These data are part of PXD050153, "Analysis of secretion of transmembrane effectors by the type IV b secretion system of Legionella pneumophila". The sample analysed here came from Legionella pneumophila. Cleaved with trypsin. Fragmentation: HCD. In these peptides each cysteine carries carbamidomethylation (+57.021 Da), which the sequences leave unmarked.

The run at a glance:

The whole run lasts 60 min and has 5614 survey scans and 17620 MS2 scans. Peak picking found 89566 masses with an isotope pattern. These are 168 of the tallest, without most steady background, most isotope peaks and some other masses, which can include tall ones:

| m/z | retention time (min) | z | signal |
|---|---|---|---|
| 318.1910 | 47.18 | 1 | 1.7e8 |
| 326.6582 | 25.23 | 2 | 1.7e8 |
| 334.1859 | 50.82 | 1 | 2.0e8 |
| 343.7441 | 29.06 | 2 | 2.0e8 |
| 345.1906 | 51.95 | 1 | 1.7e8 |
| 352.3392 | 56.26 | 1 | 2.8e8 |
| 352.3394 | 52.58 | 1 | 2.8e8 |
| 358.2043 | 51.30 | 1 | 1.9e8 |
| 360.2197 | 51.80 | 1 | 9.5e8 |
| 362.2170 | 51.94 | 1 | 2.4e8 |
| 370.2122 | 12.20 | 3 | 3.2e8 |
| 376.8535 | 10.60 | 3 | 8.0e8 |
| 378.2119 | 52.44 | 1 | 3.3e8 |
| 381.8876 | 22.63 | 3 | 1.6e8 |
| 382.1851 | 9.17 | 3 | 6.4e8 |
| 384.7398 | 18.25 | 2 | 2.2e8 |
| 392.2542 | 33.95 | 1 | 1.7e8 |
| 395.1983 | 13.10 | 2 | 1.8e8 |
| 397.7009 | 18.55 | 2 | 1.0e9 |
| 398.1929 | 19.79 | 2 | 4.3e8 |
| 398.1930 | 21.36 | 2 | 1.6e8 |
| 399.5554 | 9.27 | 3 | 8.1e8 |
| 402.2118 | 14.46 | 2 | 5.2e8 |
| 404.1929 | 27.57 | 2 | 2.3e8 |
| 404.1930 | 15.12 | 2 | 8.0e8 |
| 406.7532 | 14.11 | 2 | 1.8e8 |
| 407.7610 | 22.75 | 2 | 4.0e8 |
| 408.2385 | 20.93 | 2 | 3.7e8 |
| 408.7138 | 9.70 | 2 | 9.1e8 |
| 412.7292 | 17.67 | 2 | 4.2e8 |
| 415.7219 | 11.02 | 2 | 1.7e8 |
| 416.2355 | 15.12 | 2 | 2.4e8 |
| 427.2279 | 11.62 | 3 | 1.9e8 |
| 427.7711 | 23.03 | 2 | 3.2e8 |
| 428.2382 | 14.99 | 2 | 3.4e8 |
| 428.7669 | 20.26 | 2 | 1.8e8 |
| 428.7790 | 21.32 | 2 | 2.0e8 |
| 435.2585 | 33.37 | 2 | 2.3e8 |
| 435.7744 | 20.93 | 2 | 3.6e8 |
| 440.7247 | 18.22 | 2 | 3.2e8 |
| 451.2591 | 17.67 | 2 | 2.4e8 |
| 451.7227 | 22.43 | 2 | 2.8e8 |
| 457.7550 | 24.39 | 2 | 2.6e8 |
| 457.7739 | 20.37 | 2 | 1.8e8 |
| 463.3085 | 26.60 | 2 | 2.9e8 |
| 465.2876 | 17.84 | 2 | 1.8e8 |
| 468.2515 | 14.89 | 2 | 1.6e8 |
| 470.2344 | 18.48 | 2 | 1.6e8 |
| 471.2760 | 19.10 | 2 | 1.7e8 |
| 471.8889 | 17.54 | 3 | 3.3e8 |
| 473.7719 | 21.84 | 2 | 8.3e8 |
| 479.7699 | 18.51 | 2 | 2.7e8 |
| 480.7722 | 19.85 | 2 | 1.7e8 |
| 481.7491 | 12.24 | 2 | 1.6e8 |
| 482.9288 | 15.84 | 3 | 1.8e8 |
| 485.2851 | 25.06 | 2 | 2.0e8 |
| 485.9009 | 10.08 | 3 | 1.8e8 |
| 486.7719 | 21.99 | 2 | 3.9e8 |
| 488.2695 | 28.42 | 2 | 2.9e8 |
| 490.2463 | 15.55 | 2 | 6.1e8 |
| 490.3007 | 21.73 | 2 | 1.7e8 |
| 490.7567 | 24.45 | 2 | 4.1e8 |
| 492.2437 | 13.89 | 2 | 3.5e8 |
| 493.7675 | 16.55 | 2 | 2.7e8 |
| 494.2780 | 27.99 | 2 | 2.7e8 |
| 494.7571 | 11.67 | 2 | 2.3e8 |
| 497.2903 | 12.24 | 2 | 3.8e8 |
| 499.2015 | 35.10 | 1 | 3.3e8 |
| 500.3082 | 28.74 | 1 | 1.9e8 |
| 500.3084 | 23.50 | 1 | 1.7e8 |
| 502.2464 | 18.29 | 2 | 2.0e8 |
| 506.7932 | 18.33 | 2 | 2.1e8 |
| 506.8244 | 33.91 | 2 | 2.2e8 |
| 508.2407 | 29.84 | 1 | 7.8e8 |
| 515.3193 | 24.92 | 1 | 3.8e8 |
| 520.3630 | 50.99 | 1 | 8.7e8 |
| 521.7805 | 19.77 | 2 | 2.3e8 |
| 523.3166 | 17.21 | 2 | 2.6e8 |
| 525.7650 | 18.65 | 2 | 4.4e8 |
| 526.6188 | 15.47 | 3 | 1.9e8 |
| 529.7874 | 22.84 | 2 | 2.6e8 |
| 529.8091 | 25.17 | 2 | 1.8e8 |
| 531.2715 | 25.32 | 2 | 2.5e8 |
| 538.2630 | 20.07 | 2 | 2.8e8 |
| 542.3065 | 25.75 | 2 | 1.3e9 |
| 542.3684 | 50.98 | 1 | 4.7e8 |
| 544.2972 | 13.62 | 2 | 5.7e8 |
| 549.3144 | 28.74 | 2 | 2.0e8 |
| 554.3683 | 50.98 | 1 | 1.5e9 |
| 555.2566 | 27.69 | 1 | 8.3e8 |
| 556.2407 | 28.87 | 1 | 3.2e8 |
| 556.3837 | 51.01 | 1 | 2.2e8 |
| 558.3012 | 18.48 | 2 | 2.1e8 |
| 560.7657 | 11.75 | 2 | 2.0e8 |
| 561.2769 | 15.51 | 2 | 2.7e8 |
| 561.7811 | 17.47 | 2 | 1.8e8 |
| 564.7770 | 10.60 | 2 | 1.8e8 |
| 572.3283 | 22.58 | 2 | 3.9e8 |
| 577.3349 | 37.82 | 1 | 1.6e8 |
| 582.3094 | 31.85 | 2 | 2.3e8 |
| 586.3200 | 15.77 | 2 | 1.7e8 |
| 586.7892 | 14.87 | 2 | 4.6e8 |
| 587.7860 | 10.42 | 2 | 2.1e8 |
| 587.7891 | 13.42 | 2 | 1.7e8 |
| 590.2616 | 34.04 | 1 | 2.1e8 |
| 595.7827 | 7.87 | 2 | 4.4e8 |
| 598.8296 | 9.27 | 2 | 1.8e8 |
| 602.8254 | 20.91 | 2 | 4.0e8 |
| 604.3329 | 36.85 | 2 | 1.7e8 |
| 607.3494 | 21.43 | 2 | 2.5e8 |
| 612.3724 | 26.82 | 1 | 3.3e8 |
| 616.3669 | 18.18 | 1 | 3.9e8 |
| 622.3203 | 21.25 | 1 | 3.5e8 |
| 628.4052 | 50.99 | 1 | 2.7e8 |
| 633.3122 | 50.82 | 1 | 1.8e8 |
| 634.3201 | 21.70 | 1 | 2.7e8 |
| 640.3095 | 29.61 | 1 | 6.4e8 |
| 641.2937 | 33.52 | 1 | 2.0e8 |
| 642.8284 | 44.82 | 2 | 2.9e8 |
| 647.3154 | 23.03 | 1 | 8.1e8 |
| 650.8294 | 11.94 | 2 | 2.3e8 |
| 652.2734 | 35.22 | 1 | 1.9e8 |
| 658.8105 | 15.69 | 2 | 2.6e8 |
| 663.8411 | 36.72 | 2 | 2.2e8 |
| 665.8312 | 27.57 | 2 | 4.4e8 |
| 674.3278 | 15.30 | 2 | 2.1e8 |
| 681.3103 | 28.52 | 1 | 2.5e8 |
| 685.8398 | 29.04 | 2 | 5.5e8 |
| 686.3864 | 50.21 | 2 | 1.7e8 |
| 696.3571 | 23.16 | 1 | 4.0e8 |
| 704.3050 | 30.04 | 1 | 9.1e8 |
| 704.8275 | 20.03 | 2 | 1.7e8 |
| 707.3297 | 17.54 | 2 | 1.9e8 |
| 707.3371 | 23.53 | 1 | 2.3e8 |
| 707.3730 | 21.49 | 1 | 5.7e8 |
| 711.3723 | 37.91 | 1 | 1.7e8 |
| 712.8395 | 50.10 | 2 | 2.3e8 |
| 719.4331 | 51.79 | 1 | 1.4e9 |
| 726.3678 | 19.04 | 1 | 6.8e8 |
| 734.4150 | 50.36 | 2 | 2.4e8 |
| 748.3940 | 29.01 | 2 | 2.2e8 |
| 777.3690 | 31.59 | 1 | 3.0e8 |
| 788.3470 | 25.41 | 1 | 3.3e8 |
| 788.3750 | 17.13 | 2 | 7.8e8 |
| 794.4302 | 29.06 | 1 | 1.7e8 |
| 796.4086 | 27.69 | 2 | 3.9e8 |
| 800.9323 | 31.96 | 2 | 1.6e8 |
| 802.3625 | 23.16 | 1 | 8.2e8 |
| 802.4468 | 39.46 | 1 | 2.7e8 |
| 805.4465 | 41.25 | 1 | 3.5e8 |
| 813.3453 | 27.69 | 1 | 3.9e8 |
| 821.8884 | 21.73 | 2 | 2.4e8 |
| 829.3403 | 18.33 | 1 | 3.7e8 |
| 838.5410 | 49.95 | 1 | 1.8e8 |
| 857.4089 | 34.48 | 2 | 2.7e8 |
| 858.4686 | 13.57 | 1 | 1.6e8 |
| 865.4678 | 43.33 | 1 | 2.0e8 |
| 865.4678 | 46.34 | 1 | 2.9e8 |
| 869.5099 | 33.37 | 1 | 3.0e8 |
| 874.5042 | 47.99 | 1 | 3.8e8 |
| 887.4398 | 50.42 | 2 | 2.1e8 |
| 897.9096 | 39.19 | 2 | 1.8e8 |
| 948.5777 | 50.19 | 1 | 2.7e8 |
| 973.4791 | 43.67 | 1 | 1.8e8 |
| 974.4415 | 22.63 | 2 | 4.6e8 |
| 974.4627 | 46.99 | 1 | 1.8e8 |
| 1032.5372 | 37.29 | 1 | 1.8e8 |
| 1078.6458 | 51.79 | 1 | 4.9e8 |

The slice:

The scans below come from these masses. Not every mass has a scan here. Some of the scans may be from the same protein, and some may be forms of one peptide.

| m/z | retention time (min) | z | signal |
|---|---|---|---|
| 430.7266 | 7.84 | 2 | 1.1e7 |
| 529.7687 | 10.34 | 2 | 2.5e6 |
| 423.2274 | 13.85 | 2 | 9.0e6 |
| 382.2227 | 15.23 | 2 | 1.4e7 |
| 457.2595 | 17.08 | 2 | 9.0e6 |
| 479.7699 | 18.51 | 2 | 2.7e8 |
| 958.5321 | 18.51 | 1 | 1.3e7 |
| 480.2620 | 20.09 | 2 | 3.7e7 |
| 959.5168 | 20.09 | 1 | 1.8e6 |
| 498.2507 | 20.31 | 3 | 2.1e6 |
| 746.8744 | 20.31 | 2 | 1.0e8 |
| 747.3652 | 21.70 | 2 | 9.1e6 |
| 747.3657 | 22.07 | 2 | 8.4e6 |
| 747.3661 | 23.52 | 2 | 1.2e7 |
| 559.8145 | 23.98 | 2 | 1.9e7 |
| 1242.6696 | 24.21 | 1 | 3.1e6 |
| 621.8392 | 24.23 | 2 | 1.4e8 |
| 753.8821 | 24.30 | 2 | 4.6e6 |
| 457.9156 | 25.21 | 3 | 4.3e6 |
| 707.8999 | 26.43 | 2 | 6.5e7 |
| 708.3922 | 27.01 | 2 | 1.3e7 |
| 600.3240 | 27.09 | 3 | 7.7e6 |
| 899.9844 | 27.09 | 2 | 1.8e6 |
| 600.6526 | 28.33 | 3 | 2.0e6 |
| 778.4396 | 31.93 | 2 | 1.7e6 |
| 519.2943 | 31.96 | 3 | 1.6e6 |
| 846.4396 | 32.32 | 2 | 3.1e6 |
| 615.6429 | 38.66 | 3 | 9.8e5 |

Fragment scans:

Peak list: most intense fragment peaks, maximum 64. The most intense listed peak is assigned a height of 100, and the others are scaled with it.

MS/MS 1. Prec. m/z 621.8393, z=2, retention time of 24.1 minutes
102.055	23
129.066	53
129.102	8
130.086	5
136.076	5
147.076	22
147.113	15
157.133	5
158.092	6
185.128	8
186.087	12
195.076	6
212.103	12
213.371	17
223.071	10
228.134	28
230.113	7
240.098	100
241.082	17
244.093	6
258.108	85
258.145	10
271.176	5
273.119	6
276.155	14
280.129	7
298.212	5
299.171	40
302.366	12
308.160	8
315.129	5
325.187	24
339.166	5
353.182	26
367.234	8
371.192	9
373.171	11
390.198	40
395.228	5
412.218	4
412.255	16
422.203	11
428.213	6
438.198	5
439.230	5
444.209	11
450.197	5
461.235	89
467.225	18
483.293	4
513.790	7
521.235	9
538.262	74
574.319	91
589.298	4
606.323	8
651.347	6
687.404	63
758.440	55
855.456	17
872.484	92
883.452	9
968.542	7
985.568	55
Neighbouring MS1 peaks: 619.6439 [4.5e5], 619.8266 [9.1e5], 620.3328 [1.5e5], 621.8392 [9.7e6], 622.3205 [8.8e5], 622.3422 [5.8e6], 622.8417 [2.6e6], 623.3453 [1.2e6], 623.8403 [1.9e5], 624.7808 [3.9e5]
Labelled peaks: y1 +K at 147.113, y2 +E at 276.155, y3 +N at 390.198, y4 +A at 461.235, y5 +I at 574.319, y6 +L at 687.404, y7 +A at 758.440, y8 +N at 872.484, y9 +I at 985.568, b2 +EQ at 258.108, b3 +I at 371.192, y1-H2O at 129.102, y1-NH3 at 130.086, y2-H2O at 258.145, y3-NH3 at 373.171, y4-NH3 at 444.209, y8-NH3 at 855.456, y9-NH3 at 968.542, b2-H2O at 240.098, b2-NH3 at 241.082, b3-H2O at 353.182, b4-H2O at 467.225, b5-H2O at 538.262, b6-H2O at 651.347, a1 at 102.055, a2 at 230.113, internal-AL-CO at 157.133, internal-NA-CO at 158.092, internal-AL at 185.128, internal-NA at 186.087, internal-IN at 228.134, internal-NE at 244.093, internal-ALI at 298.212, internal-INA at 299.171, internal-ANE at 315.129, internal-INAL at 412.255, internal-IANE at 428.213
Sequence: EQINALIANEK - 99%
Source protein: Uncharacterized protein (JBJ86_13300, A0A130M4J2)

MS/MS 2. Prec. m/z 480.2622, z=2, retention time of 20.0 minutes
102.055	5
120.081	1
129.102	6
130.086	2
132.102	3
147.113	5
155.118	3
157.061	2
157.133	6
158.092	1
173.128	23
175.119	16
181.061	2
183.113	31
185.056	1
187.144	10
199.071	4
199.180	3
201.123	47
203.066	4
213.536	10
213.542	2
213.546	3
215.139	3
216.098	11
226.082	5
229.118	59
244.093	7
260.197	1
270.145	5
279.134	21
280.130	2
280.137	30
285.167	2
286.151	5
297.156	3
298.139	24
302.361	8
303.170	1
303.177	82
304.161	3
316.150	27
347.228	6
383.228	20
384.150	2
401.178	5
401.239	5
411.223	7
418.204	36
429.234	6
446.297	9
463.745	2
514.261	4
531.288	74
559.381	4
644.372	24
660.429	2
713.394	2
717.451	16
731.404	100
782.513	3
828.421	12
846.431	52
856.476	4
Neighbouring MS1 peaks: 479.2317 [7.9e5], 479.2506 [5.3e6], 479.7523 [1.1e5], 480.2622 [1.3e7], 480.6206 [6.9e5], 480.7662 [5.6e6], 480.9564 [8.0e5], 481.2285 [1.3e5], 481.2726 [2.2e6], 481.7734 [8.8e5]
Labelled peaks: y1 +R at 175.119, y2 +Q at 303.177, y3 +N(deam) at 418.204, y4 +I at 531.288, y5 +L at 644.372, y6 +S at 731.404, y7 +D at 846.431, b2 +LD at 229.118, b3 +S at 316.150, b4 +L at 429.234, y1-NH3 at 158.092, y2-H2O at 285.167, y2-NH3 at 286.151, y3-NH3 at 401.178, y4-NH3 at 514.261, y6-H2O at 713.394, y7-H2O at 828.421, b3-H2O at 298.139, b4-H2O at 411.223, a2 at 201.123, a4 at 401.239, internal-DS-H2O at 185.056, internal-DS at 203.066, internal-N(deam)Q-CO at 216.098, internal-N(deam)Q at 244.093
Sequence: LDSLIN(deam)QR - 95%
Source protein: Uncharacterized protein (JBJ86_13300, A0A130M4J2)

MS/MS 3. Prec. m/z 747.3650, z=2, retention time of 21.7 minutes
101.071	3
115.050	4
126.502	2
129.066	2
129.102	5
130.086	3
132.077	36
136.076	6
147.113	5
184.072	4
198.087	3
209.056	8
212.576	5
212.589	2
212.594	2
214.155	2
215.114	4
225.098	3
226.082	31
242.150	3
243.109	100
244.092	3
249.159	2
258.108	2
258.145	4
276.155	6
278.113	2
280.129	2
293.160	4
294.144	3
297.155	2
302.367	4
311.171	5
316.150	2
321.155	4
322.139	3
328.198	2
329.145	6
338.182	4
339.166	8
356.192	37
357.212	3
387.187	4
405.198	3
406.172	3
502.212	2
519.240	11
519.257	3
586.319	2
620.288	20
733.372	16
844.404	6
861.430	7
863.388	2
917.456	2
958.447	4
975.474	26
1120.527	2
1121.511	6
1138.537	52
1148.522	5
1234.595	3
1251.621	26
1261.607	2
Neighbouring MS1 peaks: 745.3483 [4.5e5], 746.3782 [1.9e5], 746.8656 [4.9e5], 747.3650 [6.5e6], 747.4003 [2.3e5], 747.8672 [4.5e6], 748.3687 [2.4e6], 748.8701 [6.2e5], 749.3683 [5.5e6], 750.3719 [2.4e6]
Labelled peaks: y1 +K at 147.113, y2 +Q(deam) at 276.155, y3 +E at 405.198, y4 +N at 519.240, y5 +T at 620.288, y6 +L at 733.372, y7 +Q at 861.430, y9 +YN at 1138.537, y10 +I at 1251.621, b2 +NQ at 243.109, b3 +I at 356.192, b4 +Y at 519.257, y1-H2O at 129.102, y1-NH3 at 130.086, y2-H2O at 258.145, y3-H2O at 387.187, y4-NH3 at 502.212, y7-NH3 at 844.404, y9-H2O at 1120.527, y9-NH3 at 1121.511, y10-NH3 at 1234.595, b2-H2O at 225.098, b2-NH3 at 226.082, b3-H2O at 338.182, b3-NH3 at 339.166, a2 at 215.114, a3 at 328.198, internal-QI-CO at 214.155, internal-QI at 242.150, internal-NE at 244.092, internal-YN at 278.113, internal-YNQ at 406.172, Imm-Q at 101.071, Imm-Y at 136.076
Sequence: NQIYNQLTNEQ(deam)K - 99%
Source protein: Uncharacterized protein (JBJ86_13300, A0A130M4J2)

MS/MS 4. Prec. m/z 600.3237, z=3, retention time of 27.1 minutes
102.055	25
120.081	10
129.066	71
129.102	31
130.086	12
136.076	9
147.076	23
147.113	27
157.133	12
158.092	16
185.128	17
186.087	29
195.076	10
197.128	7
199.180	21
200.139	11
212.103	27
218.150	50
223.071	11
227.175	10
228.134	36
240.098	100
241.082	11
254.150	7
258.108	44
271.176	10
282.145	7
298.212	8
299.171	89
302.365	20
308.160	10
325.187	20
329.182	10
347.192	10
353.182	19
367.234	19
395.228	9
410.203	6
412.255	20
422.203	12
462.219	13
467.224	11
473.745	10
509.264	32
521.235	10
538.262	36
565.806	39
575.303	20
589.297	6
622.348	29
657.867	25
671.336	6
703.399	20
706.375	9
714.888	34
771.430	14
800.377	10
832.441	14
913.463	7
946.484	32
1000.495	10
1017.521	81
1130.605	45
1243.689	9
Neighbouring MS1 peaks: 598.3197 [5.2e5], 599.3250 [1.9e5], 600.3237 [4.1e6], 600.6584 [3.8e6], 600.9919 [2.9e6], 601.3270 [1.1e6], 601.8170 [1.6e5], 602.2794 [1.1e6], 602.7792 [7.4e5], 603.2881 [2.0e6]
Relative to scan 1, this peptide measures about 556.29 Da heavier. Recurring here: scan 1's b2 and y1. Shifted by that mass: that scan's y2 to 832.441 (y7 here), y3 to 946.484 (y8 here), y4 to 1017.521 (y9 here), y5 to 1130.605 (y10 here), y6 to 1243.689 (y11 here).
Labelled peaks: y1 +K at 147.113, y2 +A at 218.150, y3 +E at 347.192, y4 +D at 462.219, y5 +L at 575.303, y6 +K at 703.399, y7 +E at 832.441, y8 +N at 946.484, y8++ at 473.745, y9 +A at 1017.521, y9++ at 509.264, y10 +I at 1130.605, y10++ at 565.806, y11 +L at 1243.689, y11++ at 622.348, y12++ +A at 657.867, y13++ +N at 714.888, y14++ +I at 771.430, b2 +EQ at 258.108, y1-H2O at 129.102, y1-NH3 at 130.086, y2-H2O at 200.139, y3-H2O at 329.182, y9-NH3 at 1000.495, y13-NH3++ at 706.375, b2-H2O at 240.098, b2-NH3 at 241.082, b3-H2O at 353.182, b4-H2O at 467.224, b5-H2O at 538.262, a1 at 102.055, internal-AL-CO at 157.133, internal-NA-CO at 158.092, internal-AL at 185.128, internal-NA at 186.087, internal-LI-CO at 199.180, internal-LI at 227.175, internal-IN at 228.134, internal-ALI at 298.212, internal-INA at 299.171, internal-INAL at 412.255
Sequence: EQINALIANEKLDEAK - 99%
Source protein: Uncharacterized protein (JBJ86_13300, A0A130M4J2)

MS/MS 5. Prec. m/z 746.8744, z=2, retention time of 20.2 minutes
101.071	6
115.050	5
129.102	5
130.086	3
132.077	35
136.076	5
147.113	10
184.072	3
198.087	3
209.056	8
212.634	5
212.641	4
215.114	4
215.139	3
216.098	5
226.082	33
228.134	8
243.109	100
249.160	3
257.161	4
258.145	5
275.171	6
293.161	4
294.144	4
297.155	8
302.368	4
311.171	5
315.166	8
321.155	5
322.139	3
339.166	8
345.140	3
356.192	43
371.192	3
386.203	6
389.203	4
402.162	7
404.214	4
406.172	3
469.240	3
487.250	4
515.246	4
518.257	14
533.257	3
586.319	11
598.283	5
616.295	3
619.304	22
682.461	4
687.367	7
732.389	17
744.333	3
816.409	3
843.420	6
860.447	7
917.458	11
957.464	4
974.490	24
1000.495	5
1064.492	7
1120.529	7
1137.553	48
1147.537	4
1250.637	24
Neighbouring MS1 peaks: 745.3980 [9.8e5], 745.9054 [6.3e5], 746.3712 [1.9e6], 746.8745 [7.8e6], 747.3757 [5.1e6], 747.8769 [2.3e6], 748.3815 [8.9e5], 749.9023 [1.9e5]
Relative to scan 3, the neutral mass is about 0.98 Da lighter. Shared peaks include scan 3's b2, b3 and y1. Shifted by that mass: scan 3's y2 to 275.171, y3 to 404.214, y4 to 518.257, y5 to 619.304, y6 to 732.389.
Labelled peaks: y1 +K at 147.113, y2 +Q at 275.171, y3 +E at 404.214, y4 +N at 518.257, y5 +T at 619.304, y6 +L at 732.389, y7 +Q at 860.447, y8 +N at 974.490, y9 +Y at 1137.553, y10 +I at 1250.637, b2 +NQ at 243.109, b3 +I at 356.192, y1-H2O at 129.102, y1-NH3 at 130.086, y2-H2O at 257.161, y2-NH3 at 258.145, y3-H2O at 386.203, y7-NH3 at 843.420, y9-NH3 at 1120.529, b2-NH3 at 226.082, b3-NH3 at 339.166, b6-NH3 at 744.333, a2 at 215.114, internal-TN-H2O at 198.087, internal-LT at 215.139, internal-TN at 216.098, internal-TNE at 345.140, internal-YNQ at 406.172, Imm-Q at 101.071, Imm-Y at 136.076
Sequence: NQIYNQLTNEQK - 99%
Source protein: Uncharacterized protein (JBJ86_13300, A0A130M4J2)

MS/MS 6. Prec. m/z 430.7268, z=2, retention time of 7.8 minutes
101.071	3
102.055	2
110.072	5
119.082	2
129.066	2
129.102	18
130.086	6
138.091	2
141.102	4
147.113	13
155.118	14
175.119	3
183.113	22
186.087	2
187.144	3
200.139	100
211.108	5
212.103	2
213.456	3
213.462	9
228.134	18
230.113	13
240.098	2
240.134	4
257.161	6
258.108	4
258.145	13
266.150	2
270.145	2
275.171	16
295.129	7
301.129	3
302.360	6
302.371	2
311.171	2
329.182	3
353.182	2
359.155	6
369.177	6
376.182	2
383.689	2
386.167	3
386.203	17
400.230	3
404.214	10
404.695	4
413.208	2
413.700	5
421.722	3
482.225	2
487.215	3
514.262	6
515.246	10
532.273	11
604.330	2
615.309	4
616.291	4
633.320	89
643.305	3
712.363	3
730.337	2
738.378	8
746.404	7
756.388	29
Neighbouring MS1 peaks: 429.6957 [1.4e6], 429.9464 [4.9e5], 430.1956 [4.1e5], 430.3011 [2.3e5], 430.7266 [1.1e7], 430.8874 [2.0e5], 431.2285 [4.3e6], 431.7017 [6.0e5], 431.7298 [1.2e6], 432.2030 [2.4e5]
Labelled peaks: y1 +K at 147.113, y2 +Q at 275.171, y3 +E at 404.214, y4 +Q at 532.273, y5 +T at 633.320, y6 +L at 746.404, b2 +NL at 228.134, b3 +T at 329.182, y1-H2O at 129.102, y1-NH3 at 130.086, y2-H2O at 257.161, y2-NH3 at 258.145, y3-H2O at 386.203, y4-H2O at 514.262, y4-NH3 at 515.246, y5-H2O at 615.309, y5-NH3 at 616.291, b2-NH3 at 211.108, b3-H2O at 311.171, a2 at 200.139, parent-H2O++ at 421.722, internal-TQ-H2O at 212.103, internal-TQ at 230.113, internal-QE-H2O at 240.098, internal-QE at 258.108, internal-TQE at 359.155, internal-QEQ at 386.167, internal-TQEQ at 487.215, Imm-Q at 101.071, Imm-E at 102.055
Sequence: NLTQEQK - 99%
Source protein: Uncharacterized protein (JBJ86_13300, A0A130M4J2)

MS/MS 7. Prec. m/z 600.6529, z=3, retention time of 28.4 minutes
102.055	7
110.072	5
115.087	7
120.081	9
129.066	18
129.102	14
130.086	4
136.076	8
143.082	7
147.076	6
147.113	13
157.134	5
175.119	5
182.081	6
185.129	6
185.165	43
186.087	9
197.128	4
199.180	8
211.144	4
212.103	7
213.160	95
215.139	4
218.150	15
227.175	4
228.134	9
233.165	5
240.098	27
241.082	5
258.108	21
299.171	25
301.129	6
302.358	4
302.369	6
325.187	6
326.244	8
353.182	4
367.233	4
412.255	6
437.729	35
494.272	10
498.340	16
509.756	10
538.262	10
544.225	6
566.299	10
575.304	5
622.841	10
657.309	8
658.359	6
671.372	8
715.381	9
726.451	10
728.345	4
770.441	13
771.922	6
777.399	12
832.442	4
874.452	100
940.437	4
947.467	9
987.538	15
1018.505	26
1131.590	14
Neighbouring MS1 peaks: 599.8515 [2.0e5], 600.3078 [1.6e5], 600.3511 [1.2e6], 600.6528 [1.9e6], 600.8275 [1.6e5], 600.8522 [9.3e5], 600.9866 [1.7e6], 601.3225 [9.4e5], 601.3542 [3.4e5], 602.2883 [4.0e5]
Against scan 4, this peptide measures about 0.99 Da heavier. Shared peaks include that scan's b2, y1, y2, y5 and y7. Shifted by that mass, divided by the ion's charge: that scan's y8 to 947.467, y9 to 1018.505, y9++ to 509.756, y10 to 1131.590, y10++ to 566.299.
Labelled peaks: y1 +K at 147.113, y2 +A at 218.150, y5 +LDE at 575.304, y7 +EK at 832.442, y8 +N(deam) at 947.467, y9 +A at 1018.505, y9++ at 509.756, y10 +I at 1131.590, y10++ at 566.299, y11++ +L at 622.841, y12++ +A at 658.359, y13++ +N at 715.381, y14++ +I at 771.922, b2 +EQ at 258.108, y1-H2O at 129.102, y1-NH3 at 130.086, b2-H2O at 240.098, b2-NH3 at 241.082, b3-H2O at 353.182, b5-H2O at 538.262, a1 at 102.055, internal-INA at 299.171, internal-INAL at 412.255
Sequence: EQINALIAN(deam)EKLDEAK - 99%
Source protein: Uncharacterized protein (JBJ86_13300, A0A130M4J2)

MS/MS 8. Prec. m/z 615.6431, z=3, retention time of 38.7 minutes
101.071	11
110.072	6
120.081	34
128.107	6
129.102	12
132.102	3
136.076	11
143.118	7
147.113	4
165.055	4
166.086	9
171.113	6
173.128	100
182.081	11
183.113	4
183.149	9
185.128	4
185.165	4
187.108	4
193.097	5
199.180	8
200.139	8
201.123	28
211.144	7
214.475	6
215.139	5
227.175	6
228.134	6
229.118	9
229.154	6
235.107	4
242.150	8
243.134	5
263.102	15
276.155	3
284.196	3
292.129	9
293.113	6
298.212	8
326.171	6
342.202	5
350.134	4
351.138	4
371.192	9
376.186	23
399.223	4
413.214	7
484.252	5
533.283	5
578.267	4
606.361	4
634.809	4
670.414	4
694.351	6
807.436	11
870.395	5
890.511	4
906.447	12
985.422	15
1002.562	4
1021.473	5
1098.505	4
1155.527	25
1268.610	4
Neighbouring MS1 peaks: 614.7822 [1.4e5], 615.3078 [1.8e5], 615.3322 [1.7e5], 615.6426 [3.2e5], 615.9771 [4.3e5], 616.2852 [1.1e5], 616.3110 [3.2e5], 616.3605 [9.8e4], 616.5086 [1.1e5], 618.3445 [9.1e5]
Labelled peaks: y1 +K at 147.113, y2 +E at 276.155, y3 +H at 413.214, y4 +A at 484.252, y7 +EQE at 870.395, y8 +D at 985.422, y9 +I at 1098.505, y10 +G at 1155.527, y10++ at 578.267, y11 +I at 1268.610, y11++ at 634.809, b2 +TV at 201.123, y1-H2O at 129.102, b2-H2O at 183.113, a2 at 173.128, internal-IG-CO at 143.118, internal-IG at 171.113, internal-LI-CO at 199.180, internal-LI at 227.175, internal-DL at 229.118, internal-FD-CO at 235.107, internal-FD at 263.102, internal-LIG at 284.196, internal-DLI at 342.202, internal-FDL at 376.186, internal-DLIG at 399.223, Imm-Q at 101.071, Imm-H at 110.072, Imm-F at 120.081
Sequence: TVFDLIGIDEQEAHEK with an M+1 precursor - 99%
Source protein: Aspartate--tRNA(Asp/Asn) ligase (aspS, Q5ZVG2)

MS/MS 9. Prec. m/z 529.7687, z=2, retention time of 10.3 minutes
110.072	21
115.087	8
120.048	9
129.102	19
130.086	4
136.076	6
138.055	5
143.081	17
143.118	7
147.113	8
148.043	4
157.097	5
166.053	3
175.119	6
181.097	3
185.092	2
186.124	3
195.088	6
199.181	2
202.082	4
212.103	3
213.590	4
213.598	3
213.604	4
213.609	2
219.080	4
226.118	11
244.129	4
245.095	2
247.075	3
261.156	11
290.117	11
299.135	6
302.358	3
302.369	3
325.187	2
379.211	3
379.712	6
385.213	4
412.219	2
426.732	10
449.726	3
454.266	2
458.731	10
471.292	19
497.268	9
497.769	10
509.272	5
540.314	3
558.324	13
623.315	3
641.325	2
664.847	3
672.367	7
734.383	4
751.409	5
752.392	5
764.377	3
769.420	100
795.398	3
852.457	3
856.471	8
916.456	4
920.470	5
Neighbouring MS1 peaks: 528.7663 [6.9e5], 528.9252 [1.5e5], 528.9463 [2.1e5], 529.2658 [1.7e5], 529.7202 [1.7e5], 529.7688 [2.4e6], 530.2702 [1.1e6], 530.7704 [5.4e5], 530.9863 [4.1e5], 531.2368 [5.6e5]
Labelled peaks: -
Sequence: not identified

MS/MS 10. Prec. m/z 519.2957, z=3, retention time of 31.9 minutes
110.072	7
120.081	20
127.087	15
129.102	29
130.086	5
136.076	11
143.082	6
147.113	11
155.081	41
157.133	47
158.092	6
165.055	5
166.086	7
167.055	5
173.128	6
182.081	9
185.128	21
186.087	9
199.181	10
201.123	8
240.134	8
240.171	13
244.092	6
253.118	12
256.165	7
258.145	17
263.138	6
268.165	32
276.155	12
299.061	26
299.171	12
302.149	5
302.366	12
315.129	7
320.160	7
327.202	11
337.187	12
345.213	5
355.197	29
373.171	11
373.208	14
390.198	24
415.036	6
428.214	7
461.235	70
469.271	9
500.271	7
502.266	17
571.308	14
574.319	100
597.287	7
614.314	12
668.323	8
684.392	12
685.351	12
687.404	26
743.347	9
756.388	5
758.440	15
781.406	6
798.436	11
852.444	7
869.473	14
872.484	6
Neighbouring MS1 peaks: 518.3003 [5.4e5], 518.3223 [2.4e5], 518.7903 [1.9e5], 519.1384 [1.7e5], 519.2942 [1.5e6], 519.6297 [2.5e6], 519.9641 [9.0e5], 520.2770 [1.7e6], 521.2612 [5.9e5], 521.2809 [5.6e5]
Against scan 1, this peptide measures about 313.20 Da heavier. Recurring here: that scan's y1, y2, y3, y4, y5, y6, y7 and y8. Shifted by that mass: that scan's b2 to 571.308 (b5 here), b3 to 684.392 (b6 here).
Labelled peaks: y1 +K at 147.113, y2 +E at 276.155, y3 +N at 390.198, y4 +A at 461.235, y5 +I at 574.319, y6 +L at 687.404, y7 +A at 758.440, y8 +N at 872.484, b2 +AI at 185.128, b5 +KEQ(deam) at 571.308, b6 +I at 684.392, b7 +N at 798.436, b8 +A at 869.473, y1-H2O at 129.102, y1-NH3 at 130.086, y2-H2O at 258.145, y3-NH3 at 373.171, b7-NH3 at 781.406, b8-NH3 at 852.444, a2 at 157.133, internal-NA-CO at 158.092, internal-NA at 186.087, internal-NE at 244.092, internal-INA at 299.171, internal-ANE at 315.129, internal-Q(deam)INA at 428.214, internal-IKEQ(deam) at 500.271
Sequence: AIKEQ(deam)INALIANEK - 95%
Source protein: Uncharacterized protein (JBJ86_13300, A0A130M4J2)

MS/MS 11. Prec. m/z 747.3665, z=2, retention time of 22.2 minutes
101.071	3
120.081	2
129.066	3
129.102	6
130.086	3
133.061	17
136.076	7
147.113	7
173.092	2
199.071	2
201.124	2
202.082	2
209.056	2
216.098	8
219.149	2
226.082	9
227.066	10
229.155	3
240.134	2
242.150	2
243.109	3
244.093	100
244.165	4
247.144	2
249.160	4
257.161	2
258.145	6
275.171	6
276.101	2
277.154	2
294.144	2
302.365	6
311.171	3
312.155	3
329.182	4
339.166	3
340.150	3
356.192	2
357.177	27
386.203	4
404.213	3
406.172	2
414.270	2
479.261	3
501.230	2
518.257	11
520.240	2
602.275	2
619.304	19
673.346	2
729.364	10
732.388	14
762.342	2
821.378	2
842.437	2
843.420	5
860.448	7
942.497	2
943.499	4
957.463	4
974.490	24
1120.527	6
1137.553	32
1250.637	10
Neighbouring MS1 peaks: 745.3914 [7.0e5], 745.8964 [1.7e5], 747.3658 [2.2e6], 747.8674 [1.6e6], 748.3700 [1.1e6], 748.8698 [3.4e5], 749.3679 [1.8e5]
Against scan 5, the neutral mass is about 0.98 Da heavier. The peaks in common include that scan's y3, y4, y5, y6, y7, y8, y9 and y10. Moved by the same mass: that scan's b2 to 244.093, b3 to 357.177.
Labelled peaks: y1 +K at 147.113, y2 +Q at 275.171, y3 +E at 404.213, y4 +N at 518.257, y5 +T at 619.304, y6 +L at 732.388, y7 +Q at 860.448, y8 +N at 974.490, y9 +Y at 1137.553, y10 +I at 1250.637, b2 +N(deam)Q at 244.093, b3 +I at 357.177, b4 +Y at 520.240, b6 +NQ at 762.342, y1-H2O at 129.102, y1-NH3 at 130.086, y2-H2O at 257.161, y2-NH3 at 258.145, y3-H2O at 386.203, y4-NH3 at 501.230, y5-NH3 at 602.275, y7-H2O at 842.437, y7-NH3 at 843.420, y8-NH3 at 957.463, y9-NH3 at 1120.527, b2-H2O at 226.082, b2-NH3 at 227.066, b3-H2O at 339.166, b3-NH3 at 340.150, a2 at 216.098, a3 at 329.182, internal-QI at 242.150, internal-NQ at 243.109, internal-IY-CO at 249.160, internal-IY at 277.154, internal-NQL at 356.192, internal-YNQ at 406.172, Imm-Q at 101.071, Imm-Y at 136.076
Sequence: N(deam)QIYNQLTNEQK - 70% or NQ(deam)IYNQLTNEQK - 25%
Source protein: Uncharacterized protein (JBJ86_13300, A0A130M4J2)

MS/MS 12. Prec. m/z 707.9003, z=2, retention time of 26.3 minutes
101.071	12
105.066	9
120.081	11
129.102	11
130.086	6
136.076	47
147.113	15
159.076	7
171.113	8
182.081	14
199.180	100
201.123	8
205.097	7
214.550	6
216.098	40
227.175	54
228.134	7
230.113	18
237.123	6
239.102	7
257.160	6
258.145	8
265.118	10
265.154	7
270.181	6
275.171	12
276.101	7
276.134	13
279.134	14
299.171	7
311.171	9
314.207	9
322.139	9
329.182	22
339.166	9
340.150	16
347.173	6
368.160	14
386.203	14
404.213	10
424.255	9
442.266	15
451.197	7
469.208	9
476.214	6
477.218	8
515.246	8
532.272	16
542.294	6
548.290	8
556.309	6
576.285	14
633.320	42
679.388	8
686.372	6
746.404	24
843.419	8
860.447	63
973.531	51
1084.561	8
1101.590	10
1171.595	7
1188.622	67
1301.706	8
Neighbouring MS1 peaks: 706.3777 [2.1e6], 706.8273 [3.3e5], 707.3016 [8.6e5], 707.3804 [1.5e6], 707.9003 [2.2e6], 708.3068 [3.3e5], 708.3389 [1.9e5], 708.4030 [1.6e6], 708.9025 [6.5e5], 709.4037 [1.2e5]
Relative to scan 6, this peptide measures about 554.35 Da heavier. Recurring here: scan 6's y1, y2, y3, y4, y5 and y6.
Labelled peaks: y1 +K at 147.113, y2 +Q at 275.171, y3 +E at 404.213, y4 +Q at 532.272, y5 +T at 633.320, y6 +L at 746.404, y7 +N at 860.447, y8 +L at 973.531, y9 +Q at 1101.590, y10 +S at 1188.622, y11 +L at 1301.706, b2 +IL at 227.175, b3 +S at 314.207, b4 +Q at 442.266, y1-H2O at 129.102, y1-NH3 at 130.086, y2-H2O at 257.160, y2-NH3 at 258.145, y3-H2O at 386.203, y4-NH3 at 515.246, y7-NH3 at 843.419, y9-NH3 at 1084.561, y9-H2O++ at 542.294, y10-NH3 at 1171.595, b4-H2O at 424.255, a2 at 199.180, internal-LS at 201.123, internal-SQ at 216.098, internal-LN at 228.134, internal-TQ at 230.113, internal-LSQ-H2O at 311.171, internal-LSQ at 329.182, Imm-Q at 101.071
Sequence: ILSQLNLTQEQK - 99%
Source protein: Uncharacterized protein (JBJ86_13300, A0A130M4J2)

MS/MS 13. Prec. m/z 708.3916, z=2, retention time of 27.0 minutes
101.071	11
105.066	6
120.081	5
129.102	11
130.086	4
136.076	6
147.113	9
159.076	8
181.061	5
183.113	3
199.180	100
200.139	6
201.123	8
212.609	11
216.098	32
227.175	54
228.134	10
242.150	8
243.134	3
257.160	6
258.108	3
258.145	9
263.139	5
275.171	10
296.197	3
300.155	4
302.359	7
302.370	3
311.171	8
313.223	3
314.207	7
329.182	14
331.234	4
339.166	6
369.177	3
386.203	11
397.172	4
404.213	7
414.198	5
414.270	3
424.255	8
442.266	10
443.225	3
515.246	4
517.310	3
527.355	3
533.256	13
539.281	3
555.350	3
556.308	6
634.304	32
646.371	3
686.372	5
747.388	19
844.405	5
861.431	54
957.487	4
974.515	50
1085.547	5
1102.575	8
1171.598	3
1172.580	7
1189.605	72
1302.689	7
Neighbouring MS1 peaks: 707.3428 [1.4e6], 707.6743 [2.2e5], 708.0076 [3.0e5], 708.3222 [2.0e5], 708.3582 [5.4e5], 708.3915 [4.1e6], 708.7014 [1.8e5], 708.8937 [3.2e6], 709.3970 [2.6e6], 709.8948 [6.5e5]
Against scan 12, the neutral mass is about 0.98 Da heavier. Recurring here: scan 12's b2, b3, b4, y1, y2 and y3. Moved by the same mass: scan 12's y4 to 533.256, y5 to 634.304, y6 to 747.388, y7 to 861.431, y8 to 974.515.
Labelled peaks: y1 +K at 147.113, y2 +Q at 275.171, y3 +E at 404.213, y4 +Q(deam) at 533.256, y5 +T at 634.304, y6 +L at 747.388, y7 +N at 861.431, y8 +L at 974.515, y9 +Q at 1102.575, y10 +S at 1189.605, y11 +L at 1302.689, b2 +IL at 227.175, b3 +S at 314.207, b4 +Q at 442.266, b5 +L at 555.350, y1-H2O at 129.102, y1-NH3 at 130.086, y2-H2O at 257.160, y2-NH3 at 258.145, y3-H2O at 386.203, y4-H2O at 515.246, y7-NH3 at 844.405, y8-NH3 at 957.487, y9-NH3 at 1085.547, y10-H2O at 1171.598, y10-NH3 at 1172.580, b3-H2O at 296.197, b4-H2O at 424.255, a2 at 199.180, a4 at 414.270, a5 at 527.355, internal-LS-H2O at 183.113, internal-LN-CO at 200.139, internal-LS at 201.123, internal-SQ at 216.098, internal-LN at 228.134, internal-QL at 242.150, internal-EQ at 258.108, internal-LSQ-H2O at 311.171, internal-LSQ at 329.182, internal-SQLN at 443.225, Imm-Q at 101.071
Sequence: ILSQLNLTQ(deam)EQK - 99%
Source protein: Uncharacterized protein (JBJ86_13300, A0A130M4J2)

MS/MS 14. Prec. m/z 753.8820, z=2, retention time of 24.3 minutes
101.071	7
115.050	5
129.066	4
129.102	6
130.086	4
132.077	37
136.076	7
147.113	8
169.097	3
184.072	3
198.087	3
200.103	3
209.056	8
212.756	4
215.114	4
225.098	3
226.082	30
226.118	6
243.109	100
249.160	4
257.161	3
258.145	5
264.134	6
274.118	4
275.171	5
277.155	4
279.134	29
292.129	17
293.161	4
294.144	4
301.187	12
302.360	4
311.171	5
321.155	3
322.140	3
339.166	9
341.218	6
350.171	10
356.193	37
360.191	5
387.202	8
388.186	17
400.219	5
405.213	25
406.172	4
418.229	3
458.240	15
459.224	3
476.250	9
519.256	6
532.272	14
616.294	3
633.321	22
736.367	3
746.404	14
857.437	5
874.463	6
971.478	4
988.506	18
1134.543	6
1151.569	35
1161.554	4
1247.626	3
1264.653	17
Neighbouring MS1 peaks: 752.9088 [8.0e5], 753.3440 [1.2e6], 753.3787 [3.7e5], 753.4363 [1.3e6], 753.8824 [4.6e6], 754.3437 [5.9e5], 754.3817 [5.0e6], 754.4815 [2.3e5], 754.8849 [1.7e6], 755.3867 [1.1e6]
Against scan 5, this peptide measures about 14.02 Da heavier. Shared peaks include that scan's b2, b3, y1 and y2. Shifted by that mass: that scan's y3 to 418.229, y4 to 532.272, y5 to 633.321, y6 to 746.404, y7 to 874.463.
Labelled peaks: y1 +K at 147.113, y2 +Q at 275.171, y3 +E(me) at 418.229, y4 +N at 532.272, y5 +T at 633.321, y6 +L at 746.404, y7 +Q at 874.463, y8 +N at 988.506, y9 +Y at 1151.569, y10 +I at 1264.653, b2 +NQ at 243.109, b3 +I at 356.193, b4 +Y at 519.256, y1-H2O at 129.102, y1-NH3 at 130.086, y2-H2O at 257.161, y2-NH3 at 258.145, y3-H2O at 400.219, y5-NH3 at 616.294, y7-NH3 at 857.437, y8-NH3 at 971.478, y9-NH3 at 1134.543, y10-NH3 at 1247.626, b2-H2O at 225.098, b2-NH3 at 226.082, b3-NH3 at 339.166, a2 at 215.114, internal-IY-CO at 249.160, internal-IY at 277.155, internal-QIY at 405.213, internal-YNQ at 406.172, Imm-Q at 101.071, Imm-Y at 136.076
Sequence: NQIYNQLTNE(me)QK - 90%
Source protein: Uncharacterized protein (JBJ86_13300, A0A130M4J2)

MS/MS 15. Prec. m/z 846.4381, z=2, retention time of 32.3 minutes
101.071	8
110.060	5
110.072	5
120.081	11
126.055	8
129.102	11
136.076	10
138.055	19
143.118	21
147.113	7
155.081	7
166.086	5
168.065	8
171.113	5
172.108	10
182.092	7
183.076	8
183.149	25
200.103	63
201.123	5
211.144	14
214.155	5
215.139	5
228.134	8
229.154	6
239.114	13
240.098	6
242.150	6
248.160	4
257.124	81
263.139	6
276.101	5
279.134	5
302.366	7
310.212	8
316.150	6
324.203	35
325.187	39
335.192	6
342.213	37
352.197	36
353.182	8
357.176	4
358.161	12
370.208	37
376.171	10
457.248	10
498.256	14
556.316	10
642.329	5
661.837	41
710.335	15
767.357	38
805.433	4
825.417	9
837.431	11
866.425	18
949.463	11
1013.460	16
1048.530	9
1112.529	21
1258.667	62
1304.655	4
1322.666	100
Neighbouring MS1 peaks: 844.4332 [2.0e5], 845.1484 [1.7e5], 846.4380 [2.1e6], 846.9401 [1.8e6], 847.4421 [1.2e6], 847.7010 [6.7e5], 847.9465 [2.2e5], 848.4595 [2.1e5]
Labelled peaks: y1 +K at 147.113, y2 +T at 248.160, y3 +S at 335.192, y4 +Y at 498.256, y6 +PD at 710.335, y7 +G at 767.357, y8 +V at 866.425, y9 +M(ox) at 1013.460, y10 +V at 1112.529, y12 +PI at 1322.666, y12++ at 661.837, b2 +QA at 200.103, b3 +G at 257.124, b4 +I at 370.208, y1-H2O at 129.102, y9-CH4SO at 949.463, y10-CH4SO at 1048.530, y12-CH4SO at 1258.667, y12-H2O at 1304.655, b2-H2O at 182.092, b2-NH3 at 183.076, b3-H2O at 239.114, b3-NH3 at 240.098, b4-H2O at 352.197, b4-NH3 at 353.182, a1 at 101.071, a2 at 172.108, a4 at 342.213, parent-H2O++ at 837.431, internal-GI-CO at 143.118, internal-GP at 155.081, internal-GI at 171.113, internal-IP-CO at 183.149, internal-IP at 211.144, internal-AGI at 242.150, internal-PIV at 310.212, internal-PIVM(ox) at 457.248, internal-PIVM(ox)V at 556.316, Imm-Y at 136.076
Sequence: QAGIPIVM(ox)VGPDYSTK - 99%
Source protein: Acyltransferase (JBJ86_10860, A0AAN5PI43)

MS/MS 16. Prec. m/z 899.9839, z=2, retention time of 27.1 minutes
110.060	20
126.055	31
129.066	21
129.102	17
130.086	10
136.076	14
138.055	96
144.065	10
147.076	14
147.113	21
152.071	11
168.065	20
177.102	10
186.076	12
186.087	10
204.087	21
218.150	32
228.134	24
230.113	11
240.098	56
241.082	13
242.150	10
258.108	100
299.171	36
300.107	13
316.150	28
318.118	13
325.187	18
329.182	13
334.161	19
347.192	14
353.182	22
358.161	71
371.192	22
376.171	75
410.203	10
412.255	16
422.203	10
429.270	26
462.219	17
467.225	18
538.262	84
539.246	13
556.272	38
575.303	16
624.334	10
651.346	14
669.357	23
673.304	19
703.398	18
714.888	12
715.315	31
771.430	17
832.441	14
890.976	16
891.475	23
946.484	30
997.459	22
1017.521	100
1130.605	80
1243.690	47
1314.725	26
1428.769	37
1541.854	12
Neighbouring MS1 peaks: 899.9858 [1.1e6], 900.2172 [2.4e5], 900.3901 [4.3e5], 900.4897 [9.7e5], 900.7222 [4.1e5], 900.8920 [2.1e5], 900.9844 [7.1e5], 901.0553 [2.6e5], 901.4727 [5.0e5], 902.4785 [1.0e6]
The same neutral mass as scan 4, at another charge and at about the same time. Shared peaks include that scan's y6, y7, y8, y9, y10, y11, y13++ and y14++.
Labelled peaks: y1 +K at 147.113, y2 +A at 218.150, y3 +E at 347.192, y4 +D at 462.219, y5 +L at 575.303, y6 +K at 703.398, y7 +E at 832.441, y8 +N at 946.484, y9 +A at 1017.521, y10 +I at 1130.605, y11 +L at 1243.690, y12 +A at 1314.725, y13 +N at 1428.769, y13++ at 714.888, y14 +I at 1541.854, y14++ at 771.430, b2 +EQ at 258.108, b3 +I at 371.192, b5 +NA at 556.272, b6 +L at 669.357, y1-H2O at 129.102, y1-NH3 at 130.086, y3-H2O at 329.182, b2-H2O at 240.098, b2-NH3 at 241.082, b3-H2O at 353.182, b4-H2O at 467.225, b5-H2O at 538.262, b5-NH3 at 539.246, b6-H2O at 651.346, a2 at 230.113, parent-H2O++ at 890.976, parent-NH3++ at 891.475, internal-NA at 186.087, internal-IN at 228.134, internal-QI at 242.150, internal-INA at 299.171, internal-LDE at 358.161, internal-INAL at 412.255
Sequence: EQINALIANEKLDEAK - 99%
Source protein: Uncharacterized protein (JBJ86_13300, A0A130M4J2)

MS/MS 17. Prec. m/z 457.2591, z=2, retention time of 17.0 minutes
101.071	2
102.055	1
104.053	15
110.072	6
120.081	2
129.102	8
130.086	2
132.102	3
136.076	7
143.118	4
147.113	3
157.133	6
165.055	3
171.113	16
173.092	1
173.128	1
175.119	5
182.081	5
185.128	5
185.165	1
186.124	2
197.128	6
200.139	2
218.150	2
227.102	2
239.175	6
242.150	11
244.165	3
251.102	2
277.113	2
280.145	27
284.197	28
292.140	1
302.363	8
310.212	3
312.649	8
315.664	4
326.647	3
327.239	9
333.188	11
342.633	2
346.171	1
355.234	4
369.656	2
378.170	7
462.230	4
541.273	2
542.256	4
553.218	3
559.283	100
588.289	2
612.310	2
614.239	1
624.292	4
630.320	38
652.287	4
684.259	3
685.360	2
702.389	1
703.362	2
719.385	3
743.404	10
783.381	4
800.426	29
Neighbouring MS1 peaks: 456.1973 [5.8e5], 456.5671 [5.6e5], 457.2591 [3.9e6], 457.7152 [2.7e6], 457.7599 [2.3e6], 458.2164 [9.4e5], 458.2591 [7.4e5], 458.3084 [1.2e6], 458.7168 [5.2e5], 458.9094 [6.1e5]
Labelled peaks: y1 +R at 175.119, y3 +GT at 333.188, y4 +E at 462.230, y5 +P at 559.283, y5++ at 280.145, y6 +A at 630.320, y6++ at 315.664, y7 +L at 743.404, y8 +G at 800.426, b2 +LG at 171.113, b3 +L at 284.197, b4 +A at 355.234, y5-H2O at 541.273, y5-NH3 at 542.256, y6-H2O at 612.310, a2 at 143.118, a4 at 327.239, internal-LA-CO at 157.133, internal-LA at 185.128, internal-PE at 227.102, internal-GLA at 242.150, Imm-E at 102.055
Sequence: LGLAPEGTR - 99%
Source protein: Acyltransferase (JBJ86_10860, A0AAN5PI43)

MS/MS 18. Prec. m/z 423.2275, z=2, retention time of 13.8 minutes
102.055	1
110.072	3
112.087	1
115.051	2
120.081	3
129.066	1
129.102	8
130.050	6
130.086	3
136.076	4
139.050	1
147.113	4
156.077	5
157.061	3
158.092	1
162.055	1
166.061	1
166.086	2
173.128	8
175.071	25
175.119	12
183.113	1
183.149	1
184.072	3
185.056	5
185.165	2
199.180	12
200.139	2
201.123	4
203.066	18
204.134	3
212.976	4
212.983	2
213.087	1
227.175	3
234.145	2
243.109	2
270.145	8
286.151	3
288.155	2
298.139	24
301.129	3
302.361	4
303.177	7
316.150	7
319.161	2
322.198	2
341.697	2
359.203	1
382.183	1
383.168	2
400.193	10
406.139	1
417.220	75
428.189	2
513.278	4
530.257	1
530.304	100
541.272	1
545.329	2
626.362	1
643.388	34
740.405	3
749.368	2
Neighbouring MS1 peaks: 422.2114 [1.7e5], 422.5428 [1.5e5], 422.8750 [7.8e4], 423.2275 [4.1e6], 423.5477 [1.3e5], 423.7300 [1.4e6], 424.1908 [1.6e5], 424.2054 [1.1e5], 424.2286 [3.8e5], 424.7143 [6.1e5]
Compared with scan 2, the neutral mass is about 114.07 Da lighter. Recurring here: that scan's y1 and y2. Moved by the same mass: that scan's y4 to 417.220 (y3 here), y5 to 530.304 (y4 here).
Labelled peaks: y1 +R at 175.119, y2 +Q at 303.177, y3 +N at 417.220, y4 +I at 530.304, y5 +L at 643.388, y5++ at 322.198, b2 +DS at 203.066, b3 +L at 316.150, y1-NH3 at 158.092, y2-NH3 at 286.151, y3-NH3 at 400.193, y4-NH3 at 513.278, y5-NH3 at 626.362, b2-H2O at 185.056, b3-H2O at 298.139, a2 at 175.071, a3 at 288.155, internal-SL-CO at 173.128, internal-SL-H2O at 183.113, internal-LI-CO at 199.180, internal-SL at 201.123, internal-LI at 227.175, internal-NQ at 243.109, Imm-R-NH3 at 112.087
Sequence: DSLINQR - 99%
Source protein: Uncharacterized protein (JBJ86_13300, A0A130M4J2)

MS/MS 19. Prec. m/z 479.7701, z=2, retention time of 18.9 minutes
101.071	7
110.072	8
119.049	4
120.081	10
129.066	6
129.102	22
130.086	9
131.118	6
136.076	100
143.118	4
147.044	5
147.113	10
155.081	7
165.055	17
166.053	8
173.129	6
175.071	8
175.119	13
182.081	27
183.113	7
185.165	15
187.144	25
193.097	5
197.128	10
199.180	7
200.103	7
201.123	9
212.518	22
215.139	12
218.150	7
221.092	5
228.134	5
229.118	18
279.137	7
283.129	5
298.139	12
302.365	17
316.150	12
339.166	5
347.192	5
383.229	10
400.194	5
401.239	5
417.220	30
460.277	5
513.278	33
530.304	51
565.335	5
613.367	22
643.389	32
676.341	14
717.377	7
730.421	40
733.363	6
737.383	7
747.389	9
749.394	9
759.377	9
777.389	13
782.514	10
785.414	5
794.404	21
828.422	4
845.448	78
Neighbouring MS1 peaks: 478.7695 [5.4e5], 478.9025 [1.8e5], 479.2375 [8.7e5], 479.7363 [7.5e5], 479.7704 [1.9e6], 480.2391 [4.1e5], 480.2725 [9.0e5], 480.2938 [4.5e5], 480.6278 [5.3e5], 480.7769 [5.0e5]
Against scan 2, the neutral mass is about 0.98 Da lighter. Recurring here: that scan's b2, b3 and y1. Shifted by that mass: scan 2's y3 to 417.220, y4 to 530.304, y5 to 643.389, y6 to 730.421, y7 to 845.448.
Labelled peaks: y1 +R at 175.119, y3 +NQ at 417.220, y4 +I at 530.304, y5 +L at 643.389, y6 +S at 730.421, y7 +D at 845.448, b2 +LD at 229.118, b3 +S at 316.150, y3-NH3 at 400.194, y4-NH3 at 513.278, y7-NH3 at 828.422, b3-H2O at 298.139, a2 at 201.123, Imm-Q at 101.071
Sequence: LDSLINQR - 99%
Source protein: Uncharacterized protein (JBJ86_13300, A0A130M4J2)

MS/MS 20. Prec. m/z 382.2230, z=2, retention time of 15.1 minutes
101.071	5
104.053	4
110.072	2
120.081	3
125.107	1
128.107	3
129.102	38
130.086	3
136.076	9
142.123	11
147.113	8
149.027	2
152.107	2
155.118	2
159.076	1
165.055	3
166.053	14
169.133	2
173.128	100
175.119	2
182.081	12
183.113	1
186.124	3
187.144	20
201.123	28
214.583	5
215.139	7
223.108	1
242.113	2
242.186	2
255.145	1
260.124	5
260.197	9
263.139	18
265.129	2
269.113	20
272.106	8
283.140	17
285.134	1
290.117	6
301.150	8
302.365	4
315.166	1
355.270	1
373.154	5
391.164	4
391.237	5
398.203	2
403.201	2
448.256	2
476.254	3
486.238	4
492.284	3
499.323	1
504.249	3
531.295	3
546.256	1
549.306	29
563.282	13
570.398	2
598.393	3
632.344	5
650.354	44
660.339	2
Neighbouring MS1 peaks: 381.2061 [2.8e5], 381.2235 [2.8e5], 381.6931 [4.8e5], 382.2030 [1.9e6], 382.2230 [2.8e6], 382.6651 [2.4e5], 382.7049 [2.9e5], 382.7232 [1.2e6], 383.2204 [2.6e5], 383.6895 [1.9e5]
Labelled peaks: y1 +K at 147.113, y2 +L at 260.197, y3 +M at 391.237, y4 +T at 492.284, y5 +G at 549.306, y6 +T at 650.354, b2 +IT at 215.139, b5 +GTM at 504.249, y1-H2O at 129.102, y1-NH3 at 130.086, y2-H2O at 242.186, y5-H2O at 531.295, y6-H2O at 632.344, b5-H2O at 486.238, a2 at 187.144, a5 at 476.254, internal-TGT-H2O at 242.113, internal-TGT at 260.124, internal-GTM-H2O at 272.106, internal-GTM at 290.117, internal-TGTM at 391.164, internal-GTML at 403.201, Imm-M at 104.053
Sequence: ITGTMLK - 99%
Source protein: Uncharacterized protein (JBJ86_13300, A0A130M4J2)

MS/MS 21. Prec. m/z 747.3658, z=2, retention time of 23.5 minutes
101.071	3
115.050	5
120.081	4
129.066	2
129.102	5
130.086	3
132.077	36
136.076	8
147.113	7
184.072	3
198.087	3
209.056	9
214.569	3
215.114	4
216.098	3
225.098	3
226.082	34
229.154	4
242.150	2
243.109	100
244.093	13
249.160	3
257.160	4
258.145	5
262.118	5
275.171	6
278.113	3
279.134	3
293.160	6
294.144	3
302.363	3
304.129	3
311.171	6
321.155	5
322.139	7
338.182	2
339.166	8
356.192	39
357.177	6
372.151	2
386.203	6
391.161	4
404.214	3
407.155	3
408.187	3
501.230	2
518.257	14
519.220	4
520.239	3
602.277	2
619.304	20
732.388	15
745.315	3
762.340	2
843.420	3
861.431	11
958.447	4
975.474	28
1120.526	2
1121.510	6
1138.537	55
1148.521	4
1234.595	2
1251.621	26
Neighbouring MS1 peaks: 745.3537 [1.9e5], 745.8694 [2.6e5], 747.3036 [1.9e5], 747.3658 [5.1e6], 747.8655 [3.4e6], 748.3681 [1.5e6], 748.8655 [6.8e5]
Same precursor as scan 3, but 2 min later. A modification may sit on another residue here, which would move the fragments between the two sites. Shared peaks include that scan's b2, b3, y1, y7, y9 and y10.
Labelled peaks: y1 +K at 147.113, y2 +Q at 275.171, y3 +E at 404.214, y4 +N at 518.257, y5 +T at 619.304, y6 +L at 732.388, y7 +Q(deam) at 861.431, y8 +N at 975.474, y9 +Y at 1138.537, y10 +I at 1251.621, b2 +NQ at 243.109, b3 +I at 356.192, b6 +YNQ(deam) at 762.340, y1-H2O at 129.102, y1-NH3 at 130.086, y2-H2O at 257.160, y2-NH3 at 258.145, y3-H2O at 386.203, y4-NH3 at 501.230, y5-NH3 at 602.277, y7-H2O at 843.420, y9-H2O at 1120.526, y9-NH3 at 1121.510, y10-NH3 at 1234.595, b2-H2O at 225.098, b2-NH3 at 226.082, b3-H2O at 338.182, b3-NH3 at 339.166, b6-NH3 at 745.315, a2 at 215.114, internal-TN-H2O at 198.087, internal-TN at 216.098, internal-QI at 242.150, internal-NQ(deam) at 244.093, internal-YN at 278.113, internal-NQ(deam)L at 357.177, internal-NEQ at 372.151, internal-YNQ(deam) at 407.155, internal-IYNQ(deam) at 520.239, Imm-Q at 101.071, Imm-Y at 136.076
Sequence: NQIYNQ(deam)LTNEQK - 99%
Source protein: Uncharacterized protein (JBJ86_13300, A0A130M4J2)

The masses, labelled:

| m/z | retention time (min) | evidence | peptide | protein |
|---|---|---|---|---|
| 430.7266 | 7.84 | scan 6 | NLTQEQK | Uncharacterized protein (A0A130M4J2) |
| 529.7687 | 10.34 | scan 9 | unassigned | - |
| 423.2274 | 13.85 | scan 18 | DSLINQR | Uncharacterized protein (A0A130M4J2) |
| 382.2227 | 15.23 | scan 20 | ITGTMLK | Uncharacterized protein (A0A130M4J2) |
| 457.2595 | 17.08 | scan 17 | LGLAPEGTR | Acyltransferase (A0AAN5PI43) |
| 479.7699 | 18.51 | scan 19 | LDSLINQR | Uncharacterized protein (A0A130M4J2) |
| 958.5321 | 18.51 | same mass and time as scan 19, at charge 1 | LDSLINQR | Uncharacterized protein (A0A130M4J2) |
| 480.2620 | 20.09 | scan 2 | LDSLIN(deam)QR | Uncharacterized protein (A0A130M4J2) |
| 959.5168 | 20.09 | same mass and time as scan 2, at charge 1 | LDSLIN(deam)QR | Uncharacterized protein (A0A130M4J2) |
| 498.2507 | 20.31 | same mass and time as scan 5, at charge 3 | NQIYNQLTNEQK | Uncharacterized protein (A0A130M4J2) |
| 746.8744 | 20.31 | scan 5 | NQIYNQLTNEQK | Uncharacterized protein (A0A130M4J2) |
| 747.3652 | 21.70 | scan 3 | NQIYNQLTNEQ(deam)K | Uncharacterized protein (A0A130M4J2) |
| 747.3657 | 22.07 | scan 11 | N(deam)QIYNQLTNEQK (site uncertain) | Uncharacterized protein (A0A130M4J2) |
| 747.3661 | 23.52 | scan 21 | NQIYNQ(deam)LTNEQK | Uncharacterized protein (A0A130M4J2) |
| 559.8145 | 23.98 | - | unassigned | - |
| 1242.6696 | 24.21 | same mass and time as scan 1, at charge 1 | EQINALIANEK | Uncharacterized protein (A0A130M4J2) |
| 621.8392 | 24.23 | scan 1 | EQINALIANEK | Uncharacterized protein (A0A130M4J2) |
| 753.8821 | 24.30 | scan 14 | NQIYNQLTNE(me)QK | Uncharacterized protein (A0A130M4J2) |
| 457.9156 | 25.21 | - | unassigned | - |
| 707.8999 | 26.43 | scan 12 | ILSQLNLTQEQK | Uncharacterized protein (A0A130M4J2) |
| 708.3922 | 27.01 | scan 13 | ILSQLNLTQ(deam)EQK | Uncharacterized protein (A0A130M4J2) |
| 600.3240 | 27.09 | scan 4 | EQINALIANEKLDEAK | Uncharacterized protein (A0A130M4J2) |
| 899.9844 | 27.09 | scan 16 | EQINALIANEKLDEAK | Uncharacterized protein (A0A130M4J2) |
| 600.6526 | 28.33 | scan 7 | EQINALIAN(deam)EKLDEAK | Uncharacterized protein (A0A130M4J2) |
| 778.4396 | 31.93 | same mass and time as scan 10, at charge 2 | AIKEQ(deam)INALIANEK | Uncharacterized protein (A0A130M4J2) |
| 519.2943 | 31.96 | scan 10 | AIKEQ(deam)INALIANEK | Uncharacterized protein (A0A130M4J2) |
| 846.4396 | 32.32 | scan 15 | QAGIPIVM(ox)VGPDYSTK | Acyltransferase (A0AAN5PI43) |
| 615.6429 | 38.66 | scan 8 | TVFDLIGIDEQEAHEK with an M+1 precursor | aspS |

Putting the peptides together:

- Scans 1, 2, 3, 4, 5, 6, 7, 10, 11, 12, 13, 14, 16, 18, 19, 20 and 21: 9 peptides of Uncharacterized protein (JBJ86_13300, A0A130M4J2). These scans cover residues 42-53, 76-102, 105-111 and 118-129 of its 136 residues.
- Scans 15 and 17: 2 peptides of Acyltransferase (JBJ86_10860, A0AAN5PI43). These scans cover residues 102-110 and 126-141 of its 187 residues.